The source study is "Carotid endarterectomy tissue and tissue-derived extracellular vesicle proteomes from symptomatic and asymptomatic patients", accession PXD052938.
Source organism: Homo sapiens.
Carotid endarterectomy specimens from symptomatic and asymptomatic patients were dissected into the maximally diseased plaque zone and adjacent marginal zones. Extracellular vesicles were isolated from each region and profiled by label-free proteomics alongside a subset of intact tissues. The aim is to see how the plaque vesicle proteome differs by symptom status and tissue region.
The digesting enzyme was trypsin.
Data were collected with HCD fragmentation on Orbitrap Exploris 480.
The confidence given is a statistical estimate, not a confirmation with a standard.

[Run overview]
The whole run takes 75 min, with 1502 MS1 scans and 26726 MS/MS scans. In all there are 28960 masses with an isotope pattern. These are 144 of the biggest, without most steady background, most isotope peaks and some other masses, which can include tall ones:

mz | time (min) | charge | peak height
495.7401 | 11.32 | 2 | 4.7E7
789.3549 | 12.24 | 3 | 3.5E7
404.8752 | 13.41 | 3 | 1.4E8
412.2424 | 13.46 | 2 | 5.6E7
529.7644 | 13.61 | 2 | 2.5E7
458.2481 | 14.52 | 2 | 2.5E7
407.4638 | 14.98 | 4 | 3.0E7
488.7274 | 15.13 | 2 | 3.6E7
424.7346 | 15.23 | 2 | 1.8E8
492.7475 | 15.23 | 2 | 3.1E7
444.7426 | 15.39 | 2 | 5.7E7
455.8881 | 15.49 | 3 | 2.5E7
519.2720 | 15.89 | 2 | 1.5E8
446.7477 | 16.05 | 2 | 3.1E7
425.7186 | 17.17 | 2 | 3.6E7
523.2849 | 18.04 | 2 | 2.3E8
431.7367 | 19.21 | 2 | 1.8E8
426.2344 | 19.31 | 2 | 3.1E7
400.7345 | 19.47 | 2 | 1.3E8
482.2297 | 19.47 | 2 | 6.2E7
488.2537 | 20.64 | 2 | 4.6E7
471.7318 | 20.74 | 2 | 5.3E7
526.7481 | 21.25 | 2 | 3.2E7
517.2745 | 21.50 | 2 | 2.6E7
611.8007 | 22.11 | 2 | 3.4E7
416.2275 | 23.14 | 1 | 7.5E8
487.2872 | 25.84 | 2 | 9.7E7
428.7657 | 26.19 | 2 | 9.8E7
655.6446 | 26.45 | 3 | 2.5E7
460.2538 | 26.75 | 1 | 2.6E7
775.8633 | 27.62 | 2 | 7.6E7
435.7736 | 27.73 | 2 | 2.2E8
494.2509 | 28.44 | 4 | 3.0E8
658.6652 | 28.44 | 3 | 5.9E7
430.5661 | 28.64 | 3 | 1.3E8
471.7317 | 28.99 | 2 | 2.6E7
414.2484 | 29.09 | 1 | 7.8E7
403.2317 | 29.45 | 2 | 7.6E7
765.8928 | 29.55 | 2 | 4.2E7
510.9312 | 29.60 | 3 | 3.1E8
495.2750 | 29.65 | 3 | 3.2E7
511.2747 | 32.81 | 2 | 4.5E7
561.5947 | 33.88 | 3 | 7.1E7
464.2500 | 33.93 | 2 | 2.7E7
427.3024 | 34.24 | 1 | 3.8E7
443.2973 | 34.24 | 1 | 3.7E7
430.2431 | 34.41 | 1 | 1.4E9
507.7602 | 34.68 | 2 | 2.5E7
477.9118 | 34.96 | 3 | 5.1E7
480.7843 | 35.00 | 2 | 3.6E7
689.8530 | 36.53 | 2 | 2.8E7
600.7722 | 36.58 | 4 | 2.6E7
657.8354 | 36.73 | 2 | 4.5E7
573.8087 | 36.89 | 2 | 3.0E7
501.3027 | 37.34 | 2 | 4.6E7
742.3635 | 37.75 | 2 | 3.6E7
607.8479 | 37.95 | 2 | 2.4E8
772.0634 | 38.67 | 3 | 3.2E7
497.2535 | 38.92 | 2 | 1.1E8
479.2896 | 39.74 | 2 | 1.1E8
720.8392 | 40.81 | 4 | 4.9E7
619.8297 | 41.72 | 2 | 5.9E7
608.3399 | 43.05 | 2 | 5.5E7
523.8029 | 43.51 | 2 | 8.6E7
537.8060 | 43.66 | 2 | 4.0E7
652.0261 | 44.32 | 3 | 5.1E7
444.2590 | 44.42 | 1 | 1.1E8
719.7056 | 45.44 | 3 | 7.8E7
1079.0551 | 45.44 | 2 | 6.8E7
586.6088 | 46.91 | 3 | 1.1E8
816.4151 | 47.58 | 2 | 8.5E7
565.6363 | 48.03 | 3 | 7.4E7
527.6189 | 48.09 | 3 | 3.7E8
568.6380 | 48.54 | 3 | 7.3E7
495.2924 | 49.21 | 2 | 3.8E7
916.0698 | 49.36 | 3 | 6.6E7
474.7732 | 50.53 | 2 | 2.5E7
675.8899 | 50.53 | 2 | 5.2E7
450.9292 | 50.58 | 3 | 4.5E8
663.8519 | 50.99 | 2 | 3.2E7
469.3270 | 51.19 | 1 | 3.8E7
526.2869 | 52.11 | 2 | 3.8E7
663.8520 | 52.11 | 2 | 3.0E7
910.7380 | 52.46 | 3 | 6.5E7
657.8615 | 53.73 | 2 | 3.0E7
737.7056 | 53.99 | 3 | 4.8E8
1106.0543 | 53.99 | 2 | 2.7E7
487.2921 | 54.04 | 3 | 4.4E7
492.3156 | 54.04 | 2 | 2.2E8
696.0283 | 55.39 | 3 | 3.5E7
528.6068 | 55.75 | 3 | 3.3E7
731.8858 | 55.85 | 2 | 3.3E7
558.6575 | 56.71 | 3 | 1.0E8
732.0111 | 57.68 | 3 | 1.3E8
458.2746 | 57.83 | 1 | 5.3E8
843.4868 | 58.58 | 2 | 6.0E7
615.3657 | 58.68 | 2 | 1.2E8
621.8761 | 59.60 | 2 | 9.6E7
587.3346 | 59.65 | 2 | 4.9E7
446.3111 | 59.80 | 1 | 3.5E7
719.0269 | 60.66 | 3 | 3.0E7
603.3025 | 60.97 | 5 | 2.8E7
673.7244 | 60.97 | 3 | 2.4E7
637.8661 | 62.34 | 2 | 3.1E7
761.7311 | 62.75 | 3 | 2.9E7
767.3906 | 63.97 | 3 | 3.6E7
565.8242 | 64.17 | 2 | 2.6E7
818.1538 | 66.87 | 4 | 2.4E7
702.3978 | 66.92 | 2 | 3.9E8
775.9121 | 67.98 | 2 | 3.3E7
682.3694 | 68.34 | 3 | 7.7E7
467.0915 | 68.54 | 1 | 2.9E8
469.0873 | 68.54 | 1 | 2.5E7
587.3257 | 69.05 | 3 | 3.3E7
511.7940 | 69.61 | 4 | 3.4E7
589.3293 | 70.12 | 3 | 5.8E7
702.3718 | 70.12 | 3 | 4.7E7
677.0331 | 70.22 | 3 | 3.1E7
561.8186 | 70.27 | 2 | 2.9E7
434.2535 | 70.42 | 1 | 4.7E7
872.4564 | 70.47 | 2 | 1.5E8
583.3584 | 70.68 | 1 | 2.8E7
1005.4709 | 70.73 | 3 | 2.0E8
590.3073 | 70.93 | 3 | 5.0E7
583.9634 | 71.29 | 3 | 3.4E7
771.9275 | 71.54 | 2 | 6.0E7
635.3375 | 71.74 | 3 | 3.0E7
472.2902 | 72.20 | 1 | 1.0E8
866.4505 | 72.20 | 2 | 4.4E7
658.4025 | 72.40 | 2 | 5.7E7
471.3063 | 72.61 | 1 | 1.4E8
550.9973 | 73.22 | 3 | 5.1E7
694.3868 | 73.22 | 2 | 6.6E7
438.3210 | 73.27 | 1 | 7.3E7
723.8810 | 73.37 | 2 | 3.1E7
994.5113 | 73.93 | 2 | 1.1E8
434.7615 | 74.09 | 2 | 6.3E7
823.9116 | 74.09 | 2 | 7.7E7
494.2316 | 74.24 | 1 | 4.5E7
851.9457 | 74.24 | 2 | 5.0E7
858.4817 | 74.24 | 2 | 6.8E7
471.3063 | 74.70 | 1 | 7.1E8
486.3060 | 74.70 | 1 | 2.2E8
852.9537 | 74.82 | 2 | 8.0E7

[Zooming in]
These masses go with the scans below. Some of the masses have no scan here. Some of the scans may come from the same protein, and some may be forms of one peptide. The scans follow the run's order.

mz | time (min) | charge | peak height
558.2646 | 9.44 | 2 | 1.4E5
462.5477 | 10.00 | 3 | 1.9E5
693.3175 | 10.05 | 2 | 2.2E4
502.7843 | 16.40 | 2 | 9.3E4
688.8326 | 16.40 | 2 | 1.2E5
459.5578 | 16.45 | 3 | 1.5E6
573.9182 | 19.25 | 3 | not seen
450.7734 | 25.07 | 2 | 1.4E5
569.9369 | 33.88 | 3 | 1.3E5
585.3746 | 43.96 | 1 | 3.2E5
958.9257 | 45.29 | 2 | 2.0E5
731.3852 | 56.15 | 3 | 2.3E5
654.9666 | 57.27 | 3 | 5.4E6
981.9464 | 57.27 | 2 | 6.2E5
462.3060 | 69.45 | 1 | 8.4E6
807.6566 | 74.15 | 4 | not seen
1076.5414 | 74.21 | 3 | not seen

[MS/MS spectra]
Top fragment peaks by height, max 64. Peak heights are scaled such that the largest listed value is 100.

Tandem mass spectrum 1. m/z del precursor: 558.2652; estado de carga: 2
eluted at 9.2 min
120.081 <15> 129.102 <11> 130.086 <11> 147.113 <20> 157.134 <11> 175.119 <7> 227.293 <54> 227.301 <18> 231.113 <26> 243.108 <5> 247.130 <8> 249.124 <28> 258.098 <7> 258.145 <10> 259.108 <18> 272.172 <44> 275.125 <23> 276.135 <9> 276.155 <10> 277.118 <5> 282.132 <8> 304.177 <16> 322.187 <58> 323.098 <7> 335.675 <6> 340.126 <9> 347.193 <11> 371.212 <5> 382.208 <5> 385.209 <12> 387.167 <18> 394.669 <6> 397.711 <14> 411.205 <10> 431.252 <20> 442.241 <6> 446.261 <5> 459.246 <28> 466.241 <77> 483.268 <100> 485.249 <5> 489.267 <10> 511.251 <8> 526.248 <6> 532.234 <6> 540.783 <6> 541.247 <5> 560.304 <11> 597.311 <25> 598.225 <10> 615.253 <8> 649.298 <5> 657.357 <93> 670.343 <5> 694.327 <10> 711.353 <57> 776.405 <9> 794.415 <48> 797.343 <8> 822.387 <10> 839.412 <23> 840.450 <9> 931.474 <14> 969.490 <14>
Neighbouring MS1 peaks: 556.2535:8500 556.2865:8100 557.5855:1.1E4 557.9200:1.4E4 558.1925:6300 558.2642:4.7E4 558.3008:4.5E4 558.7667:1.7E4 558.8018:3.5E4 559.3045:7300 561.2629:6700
Assignments: 175.119 y1+ +R, 272.172 y2+ +P, 483.268 y4+ +PN, 597.311 y5+ +N, 711.353 y6+ +N, 839.412 y7+ +Q, 277.118 b2+ +EF, 466.241 y4-NH3+, 694.327 y6-NH3+, 822.387 y7-NH3+, 259.108 b2-H2O+, 387.167 b3-H2O+, 615.253 b5-H2O+, 249.124 a2+, 120.081 imm. F
What it could be: {"EFQNNPNPR": "99%"}

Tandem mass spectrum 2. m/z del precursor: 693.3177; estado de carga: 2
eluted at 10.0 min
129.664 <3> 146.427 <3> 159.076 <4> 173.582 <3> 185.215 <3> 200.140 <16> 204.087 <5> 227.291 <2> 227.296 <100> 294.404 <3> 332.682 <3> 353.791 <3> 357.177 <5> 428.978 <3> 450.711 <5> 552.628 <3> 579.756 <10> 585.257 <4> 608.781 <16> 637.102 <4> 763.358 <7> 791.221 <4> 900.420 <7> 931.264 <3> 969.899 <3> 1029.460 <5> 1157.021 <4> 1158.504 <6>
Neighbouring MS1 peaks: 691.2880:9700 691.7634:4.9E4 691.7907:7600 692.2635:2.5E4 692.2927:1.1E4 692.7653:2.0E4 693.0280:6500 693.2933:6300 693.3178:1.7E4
Assignments: 763.358 y7+, 900.420 y8+ +H, 450.711 y8++, 1029.460 y9+ +E, 1158.504 y10+ +E, 579.756 y10++, 357.177 b3+ +NIE, 200.140 a2+
What it could be: {"NIEEHASSDVER": "90%"}

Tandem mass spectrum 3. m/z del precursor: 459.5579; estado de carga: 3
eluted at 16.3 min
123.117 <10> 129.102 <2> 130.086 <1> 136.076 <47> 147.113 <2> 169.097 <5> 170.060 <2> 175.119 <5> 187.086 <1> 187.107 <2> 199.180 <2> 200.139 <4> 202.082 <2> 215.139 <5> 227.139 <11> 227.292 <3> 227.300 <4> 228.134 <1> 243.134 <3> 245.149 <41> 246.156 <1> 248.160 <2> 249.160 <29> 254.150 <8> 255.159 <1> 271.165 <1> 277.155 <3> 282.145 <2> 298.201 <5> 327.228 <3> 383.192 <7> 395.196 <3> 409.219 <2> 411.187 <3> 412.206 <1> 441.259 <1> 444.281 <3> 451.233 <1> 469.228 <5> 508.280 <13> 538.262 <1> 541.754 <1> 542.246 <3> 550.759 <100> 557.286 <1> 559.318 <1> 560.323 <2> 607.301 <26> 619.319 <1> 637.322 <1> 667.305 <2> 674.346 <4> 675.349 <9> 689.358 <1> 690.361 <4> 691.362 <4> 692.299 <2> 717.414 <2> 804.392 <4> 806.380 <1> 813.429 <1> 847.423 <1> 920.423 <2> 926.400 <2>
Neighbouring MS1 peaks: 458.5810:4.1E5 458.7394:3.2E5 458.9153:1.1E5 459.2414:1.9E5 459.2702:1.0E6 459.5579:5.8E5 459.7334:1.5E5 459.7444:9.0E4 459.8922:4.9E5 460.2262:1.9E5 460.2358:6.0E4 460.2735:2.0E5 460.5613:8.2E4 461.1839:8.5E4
Assignments: 175.119 y1+ +R, 246.156 y2+ +A, 409.219 y3+ +Y, 538.262 y4+ +E, 667.305 y5+ +E, 412.206 y6++ +R, 469.228 y7++ +N, 550.759 y8++ +Y, 607.301 y9++ +I, 277.155 b2+ +YI, 806.380 y6-NH3+, 920.423 y7-NH3+, 541.754 y8-H2O++, 542.246 y8-NH3++, 249.160 a2+, 136.076 imm. Y
What it could be: {"YIYNREEYAR": "99%"}

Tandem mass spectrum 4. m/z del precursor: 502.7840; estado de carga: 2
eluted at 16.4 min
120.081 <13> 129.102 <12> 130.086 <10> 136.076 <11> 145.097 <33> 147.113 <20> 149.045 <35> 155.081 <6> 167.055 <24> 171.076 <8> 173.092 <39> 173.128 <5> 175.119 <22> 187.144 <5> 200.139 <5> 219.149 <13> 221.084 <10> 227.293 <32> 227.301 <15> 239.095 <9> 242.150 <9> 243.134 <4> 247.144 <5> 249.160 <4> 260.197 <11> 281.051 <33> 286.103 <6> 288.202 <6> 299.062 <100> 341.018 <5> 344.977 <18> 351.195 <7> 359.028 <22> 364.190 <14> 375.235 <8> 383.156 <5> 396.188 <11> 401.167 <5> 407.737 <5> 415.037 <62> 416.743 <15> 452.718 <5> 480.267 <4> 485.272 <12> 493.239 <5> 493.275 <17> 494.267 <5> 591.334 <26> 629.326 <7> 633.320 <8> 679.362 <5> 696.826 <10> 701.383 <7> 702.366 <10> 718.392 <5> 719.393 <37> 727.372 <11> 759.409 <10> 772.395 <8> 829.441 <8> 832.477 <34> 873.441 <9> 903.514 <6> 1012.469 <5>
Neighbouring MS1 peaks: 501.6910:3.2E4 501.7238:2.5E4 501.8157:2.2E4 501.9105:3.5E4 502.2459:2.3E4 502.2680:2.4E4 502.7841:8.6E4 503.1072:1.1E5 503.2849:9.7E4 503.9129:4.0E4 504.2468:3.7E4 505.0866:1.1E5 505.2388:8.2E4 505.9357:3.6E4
Assignments: 147.113 y1+ +K, 260.197 y2+ +I, 591.334 y5+ +TTE, 719.393 y6+ +Q, 832.477 y7+ +I, 416.743 y7++, 903.514 y8+ +A, 173.092 b2+ +TA, 129.102 y1-H2O+, 130.086 y1-NH3+, 701.383 y6-H2O+, 702.366 y6-NH3+, 351.195 y6-H2O++, 407.737 y7-H2O++, 155.081 b2-H2O+, 145.097 a2+, 494.267 p-NH3++
What it could be: {"TAIQTTEIK": "99%"}

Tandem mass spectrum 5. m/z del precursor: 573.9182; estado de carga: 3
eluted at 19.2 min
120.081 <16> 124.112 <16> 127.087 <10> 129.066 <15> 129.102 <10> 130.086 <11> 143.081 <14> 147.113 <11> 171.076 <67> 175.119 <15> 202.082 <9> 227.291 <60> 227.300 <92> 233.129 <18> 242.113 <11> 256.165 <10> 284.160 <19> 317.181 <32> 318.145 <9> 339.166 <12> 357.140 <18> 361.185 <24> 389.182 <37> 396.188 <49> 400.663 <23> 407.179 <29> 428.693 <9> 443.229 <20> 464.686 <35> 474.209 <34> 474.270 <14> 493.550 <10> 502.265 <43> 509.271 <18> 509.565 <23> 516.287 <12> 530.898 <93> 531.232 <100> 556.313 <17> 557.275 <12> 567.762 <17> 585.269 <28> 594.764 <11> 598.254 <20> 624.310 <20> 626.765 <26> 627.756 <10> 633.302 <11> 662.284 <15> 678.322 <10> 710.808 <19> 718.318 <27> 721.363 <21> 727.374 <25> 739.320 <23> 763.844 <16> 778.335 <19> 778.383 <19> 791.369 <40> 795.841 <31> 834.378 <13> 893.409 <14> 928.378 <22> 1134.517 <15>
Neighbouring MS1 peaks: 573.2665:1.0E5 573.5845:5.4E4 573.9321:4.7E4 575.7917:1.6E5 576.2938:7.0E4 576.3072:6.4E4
Assignments: -
What it could be: no reliable match

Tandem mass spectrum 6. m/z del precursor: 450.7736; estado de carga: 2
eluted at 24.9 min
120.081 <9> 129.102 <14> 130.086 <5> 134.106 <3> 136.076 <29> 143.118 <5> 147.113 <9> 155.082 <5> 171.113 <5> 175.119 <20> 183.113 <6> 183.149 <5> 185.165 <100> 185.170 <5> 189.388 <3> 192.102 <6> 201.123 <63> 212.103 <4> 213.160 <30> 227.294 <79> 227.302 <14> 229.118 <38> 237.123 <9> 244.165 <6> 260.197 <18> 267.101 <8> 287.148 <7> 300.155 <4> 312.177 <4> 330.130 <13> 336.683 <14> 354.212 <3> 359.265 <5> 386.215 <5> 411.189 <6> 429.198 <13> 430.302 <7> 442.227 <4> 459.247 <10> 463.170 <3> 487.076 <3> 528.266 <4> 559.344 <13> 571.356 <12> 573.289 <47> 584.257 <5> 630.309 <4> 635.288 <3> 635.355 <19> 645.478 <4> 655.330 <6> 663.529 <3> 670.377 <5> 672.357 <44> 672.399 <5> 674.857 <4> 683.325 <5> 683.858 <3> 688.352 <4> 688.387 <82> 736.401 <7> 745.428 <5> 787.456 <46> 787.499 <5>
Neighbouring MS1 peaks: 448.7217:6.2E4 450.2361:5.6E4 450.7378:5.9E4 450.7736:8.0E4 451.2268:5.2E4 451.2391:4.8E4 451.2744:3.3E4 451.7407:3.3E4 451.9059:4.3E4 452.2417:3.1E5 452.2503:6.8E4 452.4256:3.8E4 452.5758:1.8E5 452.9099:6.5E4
Assignments: 147.113 y1+ +K, 260.197 y2+ +L, 359.265 y3+ +V, 430.302 y4+ +A, 559.344 y5+ +E, 688.387 y6+ +E, 787.456 y7+ +V, 213.160 b2+ +IV, 129.102 y1-H2O+, 130.086 y1-NH3+, 670.377 y6-H2O+, 185.165 a2+, 300.155 int(EAV), 330.130 int(EEA), 429.198 int(VEEA)
What it could be: {"IVEEAVLK": "95%"}

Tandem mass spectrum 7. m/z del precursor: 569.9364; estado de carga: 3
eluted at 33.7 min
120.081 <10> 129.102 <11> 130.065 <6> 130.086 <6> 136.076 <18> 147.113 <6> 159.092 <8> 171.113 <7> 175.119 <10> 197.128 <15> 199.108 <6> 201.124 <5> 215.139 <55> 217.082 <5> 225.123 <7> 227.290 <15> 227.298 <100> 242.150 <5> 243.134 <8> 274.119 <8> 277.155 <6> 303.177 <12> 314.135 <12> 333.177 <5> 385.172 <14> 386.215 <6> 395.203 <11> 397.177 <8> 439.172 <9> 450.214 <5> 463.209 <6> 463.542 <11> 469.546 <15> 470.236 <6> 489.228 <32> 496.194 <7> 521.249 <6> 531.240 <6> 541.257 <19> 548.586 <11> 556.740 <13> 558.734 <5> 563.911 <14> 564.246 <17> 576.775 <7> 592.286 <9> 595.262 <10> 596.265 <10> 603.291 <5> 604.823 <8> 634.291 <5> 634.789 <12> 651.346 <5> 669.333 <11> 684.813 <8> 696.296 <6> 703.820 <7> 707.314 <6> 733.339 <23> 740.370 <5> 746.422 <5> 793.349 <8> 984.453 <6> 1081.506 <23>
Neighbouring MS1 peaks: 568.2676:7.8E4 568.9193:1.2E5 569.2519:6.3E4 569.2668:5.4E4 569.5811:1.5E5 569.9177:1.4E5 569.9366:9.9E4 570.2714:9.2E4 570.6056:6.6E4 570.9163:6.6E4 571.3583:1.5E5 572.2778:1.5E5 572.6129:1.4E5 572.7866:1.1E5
Assignments: 147.113 y1+ +K, 333.177 y3+ +AD, 470.236 y4+ +H, 669.333 y6+ +AQ, 984.453 y8+ +WE, 1081.506 y9+ +P, 541.257 y9++, 576.775 y10++ +A, 634.291 y11++ +D, 684.813 y12++ +T, 733.339 y13++ +P, 489.228 y13+++, 243.134 b2+ +EI, 129.102 y1-H2O+, 130.086 y1-NH3+, 225.123 b2-H2O+, 215.139 a2+, 314.135 int(PTD), 385.172 int(PTDA), 159.092 imm. W
What it could be: {"EIPTDAPWEAQHADK": "99%"}

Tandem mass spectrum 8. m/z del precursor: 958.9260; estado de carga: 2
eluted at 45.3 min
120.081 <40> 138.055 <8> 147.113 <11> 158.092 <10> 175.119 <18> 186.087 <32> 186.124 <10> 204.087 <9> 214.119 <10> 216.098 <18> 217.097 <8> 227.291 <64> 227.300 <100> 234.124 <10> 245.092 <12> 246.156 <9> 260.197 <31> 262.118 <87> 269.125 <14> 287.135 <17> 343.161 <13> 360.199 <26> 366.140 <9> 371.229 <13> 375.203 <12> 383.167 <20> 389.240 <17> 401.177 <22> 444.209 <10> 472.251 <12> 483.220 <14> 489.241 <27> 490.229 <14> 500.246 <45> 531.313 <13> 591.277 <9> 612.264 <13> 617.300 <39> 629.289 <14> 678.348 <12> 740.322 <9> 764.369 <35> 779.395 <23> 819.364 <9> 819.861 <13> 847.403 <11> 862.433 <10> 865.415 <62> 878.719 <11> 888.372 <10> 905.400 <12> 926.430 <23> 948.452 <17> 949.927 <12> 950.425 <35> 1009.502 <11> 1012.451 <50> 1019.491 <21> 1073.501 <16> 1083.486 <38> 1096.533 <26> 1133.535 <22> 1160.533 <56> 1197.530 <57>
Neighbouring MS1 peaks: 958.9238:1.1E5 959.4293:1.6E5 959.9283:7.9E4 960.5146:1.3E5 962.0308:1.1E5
Assignments: 175.119 y1+ +R, 246.156 y2+ +A, 360.199 y3+ +N, 489.241 y4+ +E, 617.300 y5+ +Q, 764.369 y6+ +F, 865.415 y7+ +T, 1012.451 y8+ +M[Oxidation], 1083.486 y9+ +A, 1197.530 y10+ +N, 262.118 b2+ +FN, 375.203 b3+ +L, 490.229 b4+ +D, 591.277 b5+ +T, 905.400 b8+ +ENA, 158.092 y1-NH3+, 847.403 y7-H2O+, 948.452 y8-CH4SO+, 1019.491 y9-CH4SO+, 1133.535 y10-CH4SO+, 819.364 y14-H2O++, 819.861 y14-NH3++, 245.092 b2-NH3+, 888.372 b8-NH3+, 234.124 a2+, 949.927 p-H2O++, 186.087 int(NA), 343.161 int(NLD), 444.209 int(NLDT), 120.081 imm. F
What it could be: {"FNLDTENAM[Oxidation]TFQENAR": "99%"}

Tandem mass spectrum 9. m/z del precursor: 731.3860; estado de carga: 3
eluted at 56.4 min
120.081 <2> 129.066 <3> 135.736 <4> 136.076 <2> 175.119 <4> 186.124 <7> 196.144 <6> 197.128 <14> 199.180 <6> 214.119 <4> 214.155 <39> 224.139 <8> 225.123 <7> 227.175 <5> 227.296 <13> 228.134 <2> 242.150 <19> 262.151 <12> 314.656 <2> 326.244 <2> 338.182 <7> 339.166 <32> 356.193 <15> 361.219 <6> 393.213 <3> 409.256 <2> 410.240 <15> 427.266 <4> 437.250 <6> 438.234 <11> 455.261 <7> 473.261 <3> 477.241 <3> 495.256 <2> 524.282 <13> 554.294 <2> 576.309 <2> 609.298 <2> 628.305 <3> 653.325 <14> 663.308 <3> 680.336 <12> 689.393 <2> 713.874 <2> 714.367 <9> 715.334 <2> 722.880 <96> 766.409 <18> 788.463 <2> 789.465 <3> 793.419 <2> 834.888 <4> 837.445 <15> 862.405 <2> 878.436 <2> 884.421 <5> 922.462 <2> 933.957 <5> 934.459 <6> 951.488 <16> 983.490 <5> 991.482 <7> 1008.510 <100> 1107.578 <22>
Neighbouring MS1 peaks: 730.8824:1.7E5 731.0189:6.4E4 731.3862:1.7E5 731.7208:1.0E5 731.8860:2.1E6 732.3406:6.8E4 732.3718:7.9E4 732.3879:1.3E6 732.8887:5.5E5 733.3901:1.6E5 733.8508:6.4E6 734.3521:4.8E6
Assignments: 834.888 y16++, 884.421 y17++ +V, 933.957 y18++ +V, 983.490 y19++ +V, 227.175 b2+ +LL, 326.244 b3+ +V, 922.462 b18-H2O++, 199.180 a2+, 934.459 y18++ 13C
What it could be: {"LLVVVTDGESHDGEELPAALK": "60%", "other": "40%"}
Probably co-isolated: QINVGNALEYVSR [z=2] - 175.119 y1+, 242.150 b2+, 262.151 y2+, 356.193 b3+, 361.219 y3+, 455.261 b4+, 524.282 y4+, 653.325 y5+, 766.409 y6+, 837.445 y7+, 951.488 y8+, 1008.510 y9+, 1107.578 y10+

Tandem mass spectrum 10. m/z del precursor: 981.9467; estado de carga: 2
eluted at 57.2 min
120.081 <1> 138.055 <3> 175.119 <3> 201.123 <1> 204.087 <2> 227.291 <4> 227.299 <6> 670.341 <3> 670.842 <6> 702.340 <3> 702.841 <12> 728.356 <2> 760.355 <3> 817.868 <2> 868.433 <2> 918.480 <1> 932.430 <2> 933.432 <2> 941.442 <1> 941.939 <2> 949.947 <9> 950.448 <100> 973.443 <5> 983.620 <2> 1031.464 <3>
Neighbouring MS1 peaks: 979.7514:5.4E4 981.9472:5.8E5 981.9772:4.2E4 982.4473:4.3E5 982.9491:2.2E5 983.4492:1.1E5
Assignments: 175.119 y1+ +R, 932.430 y7+, 702.340 y11++, 201.123 b2+ +SL, 1031.464 b9+, 868.433 y7-CH4SO+, 670.341 y11-CH4SO++, 949.947 p-CH4SO++, 120.081 imm. F, 933.432 y7+ 13C
What it could be: {"SLEDDIRSDTSFM[Oxidation]FQR": "90%"}

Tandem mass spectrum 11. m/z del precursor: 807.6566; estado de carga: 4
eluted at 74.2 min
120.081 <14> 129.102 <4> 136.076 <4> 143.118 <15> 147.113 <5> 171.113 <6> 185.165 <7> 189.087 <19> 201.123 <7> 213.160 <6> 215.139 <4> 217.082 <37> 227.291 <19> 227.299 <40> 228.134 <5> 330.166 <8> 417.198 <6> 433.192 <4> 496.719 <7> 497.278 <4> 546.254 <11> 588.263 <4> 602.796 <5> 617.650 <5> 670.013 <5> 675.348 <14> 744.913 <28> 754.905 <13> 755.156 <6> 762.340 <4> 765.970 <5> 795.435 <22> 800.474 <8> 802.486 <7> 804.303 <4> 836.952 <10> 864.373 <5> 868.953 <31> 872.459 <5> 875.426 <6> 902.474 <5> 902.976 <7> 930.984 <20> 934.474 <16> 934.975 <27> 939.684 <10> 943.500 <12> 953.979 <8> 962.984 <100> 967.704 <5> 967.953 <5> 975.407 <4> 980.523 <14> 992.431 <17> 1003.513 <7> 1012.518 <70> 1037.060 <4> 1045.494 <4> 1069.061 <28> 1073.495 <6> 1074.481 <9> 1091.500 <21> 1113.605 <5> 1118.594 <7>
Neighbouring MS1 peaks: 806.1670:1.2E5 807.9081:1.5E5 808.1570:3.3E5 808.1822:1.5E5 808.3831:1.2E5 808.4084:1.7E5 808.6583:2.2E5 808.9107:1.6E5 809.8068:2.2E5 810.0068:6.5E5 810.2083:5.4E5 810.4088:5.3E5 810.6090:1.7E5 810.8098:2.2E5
Assignments: 800.474 y6+, 744.913 y12++, 795.435 y13++ +T, 868.953 y14++ +M[Oxidation], 934.474 y15++ +M, 962.984 y16++ +G, 1012.518 y17++ +V, 675.348 y17+++, 1069.061 y18++ +I, 1118.594 y19++ +V, 217.082 b2+ +SE, 330.166 b3+ +L, 417.198 b4+ +S, 588.263 b6+ +GN, 864.373 b8+ +FE, 992.431 b9+ +Q, 1091.500 b10+ +V, 836.952 y14-CH4SO++, 902.474 y15-CH4SO++, 930.984 y16-CH4SO++, 953.979 y16-H2O++, 980.523 y17-CH4SO++, 1003.513 y17-H2O++, 1037.060 y18-CH4SO++, 975.407 b9-NH3+, 1073.495 b10-H2O+, 1074.481 b10-NH3+, 189.087 a2+, 185.165 int(VI-CO), 201.123 int(LS), 213.160 int(VI), 228.134 int(QV), 120.081 imm. F, 136.076 imm. Y, 902.976 y15-CH4SO++ 13C, 934.975 y15++ 13C
What it could be: {"SELSGNFEQVIVGMM[Oxidation]TPTVLYDVQELRR": "95%"}

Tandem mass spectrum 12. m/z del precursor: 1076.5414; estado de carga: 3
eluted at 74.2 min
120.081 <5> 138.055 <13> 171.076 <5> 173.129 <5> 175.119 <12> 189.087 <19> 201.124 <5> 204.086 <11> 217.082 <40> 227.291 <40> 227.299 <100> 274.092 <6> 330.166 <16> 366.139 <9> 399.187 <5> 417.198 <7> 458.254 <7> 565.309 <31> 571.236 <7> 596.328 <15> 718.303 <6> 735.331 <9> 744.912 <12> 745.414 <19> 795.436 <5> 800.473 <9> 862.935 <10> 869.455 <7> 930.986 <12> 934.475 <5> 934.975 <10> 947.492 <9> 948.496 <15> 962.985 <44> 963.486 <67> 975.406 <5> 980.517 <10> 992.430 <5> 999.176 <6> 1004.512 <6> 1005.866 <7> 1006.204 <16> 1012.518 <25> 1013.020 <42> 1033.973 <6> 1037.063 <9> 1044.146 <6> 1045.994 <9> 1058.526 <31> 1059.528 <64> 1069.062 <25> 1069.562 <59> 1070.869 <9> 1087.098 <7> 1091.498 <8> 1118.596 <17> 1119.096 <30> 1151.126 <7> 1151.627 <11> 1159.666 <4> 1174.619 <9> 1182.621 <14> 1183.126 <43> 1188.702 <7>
The same neutral mass as scan 11, at another charge and at about the same time. The peaks in common include that scan's y6+, y12++, y13++, y15++, y16++, y17++, y18++ and y19++.
Assignments: 175.119 y1+ +R, 800.473 y6+, 458.254 y7++ +D, 596.328 y9++ +LY, 744.912 y12++ +PTV, 795.436 y13++ +T, 934.475 y15++ +MM[Oxidation], 962.985 y16++ +G, 1012.518 y17++ +V, 1069.062 y18++ +I, 1118.596 y19++ +V, 1182.621 y20++ +Q, 1004.512 y26+++, 217.082 b2+ +SE, 330.166 b3+ +L, 417.198 b4+ +S, 735.331 b7+ +GNF, 992.430 b9+ +EQ, 1091.498 b10+ +V, 1174.619 y9-NH3+, 930.986 y16-CH4SO++, 980.517 y17-CH4SO++, 1037.063 y18-CH4SO++, 399.187 b4-H2O+, 571.236 b6-NH3+, 718.303 b7-NH3+, 975.406 b9-NH3+, 189.087 a2+, 1070.869 p-NH3+++, 120.081 imm. F, 745.414 y12++ 13C, 934.975 y15++ 13C, 963.486 y16++ 13C, 1013.020 y17++ 13C, 1069.562 y18++ 13C, 1119.096 y19++ 13C
What it could be: {"SELSGNFEQVIVGMM[Oxidation]TPTVLYDVQELRR": "55%", "SELSGNFEQVIVGM[Oxidation]MTPTVLYDVQELRR": "45%"}
Same sequence; the site is what is uncertain.

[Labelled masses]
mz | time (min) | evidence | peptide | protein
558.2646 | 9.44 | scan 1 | EFQNNPNPR | ITGAM
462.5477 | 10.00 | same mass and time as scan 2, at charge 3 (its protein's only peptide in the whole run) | NIEEHASSDVER | RAB8B (rests on one peptide)
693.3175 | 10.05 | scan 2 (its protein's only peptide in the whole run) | NIEEHASSDVER | RAB8B (rests on one peptide)
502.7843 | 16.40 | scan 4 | TAIQTTEIK | UTRN
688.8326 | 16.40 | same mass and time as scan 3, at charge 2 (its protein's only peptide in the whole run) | YIYNREEYAR | HLA-DQB1 (rests on one peptide)
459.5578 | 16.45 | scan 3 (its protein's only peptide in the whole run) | YIYNREEYAR | HLA-DQB1 (rests on one peptide)
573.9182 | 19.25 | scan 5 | not assigned | -
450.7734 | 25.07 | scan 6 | IVEEAVLK | PI4KA (or a close relative)
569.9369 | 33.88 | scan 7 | EIPTDAPWEAQHADK | MAOA
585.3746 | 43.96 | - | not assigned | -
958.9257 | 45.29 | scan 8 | FNLDTENAM[Oxidation]TFQENAR | ITGAM
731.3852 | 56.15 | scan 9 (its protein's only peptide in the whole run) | LLVVVTDGESHDGEELPAALK (uncertain) | ITGA10, if the peptide is right (rests on one peptide)
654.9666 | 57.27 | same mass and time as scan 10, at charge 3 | SLEDDIRSDTSFM[Oxidation]FQR | ANXA4
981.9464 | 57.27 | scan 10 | SLEDDIRSDTSFM[Oxidation]FQR | ANXA4
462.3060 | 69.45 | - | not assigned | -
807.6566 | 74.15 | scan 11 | SELSGNFEQVIVGMM[Oxidation]TPTVLYDVQELRR | ANXA4
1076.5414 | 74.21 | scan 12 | SELSGNFEQVIVGMM[Oxidation]TPTVLYDVQELRR (site uncertain) | ANXA4

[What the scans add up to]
- Scans 1 and 8: 2 peptides of Integrin alpha-M (ITGAM, P11215). These scans cover residues 17-32 and 204-212 of its 1152 residues.
- Scans 10, 11 and 12: 2 peptides of Annexin A4 (ANXA4, P09525). These scans cover residues 70-97 and 135-150 of its 319 residues.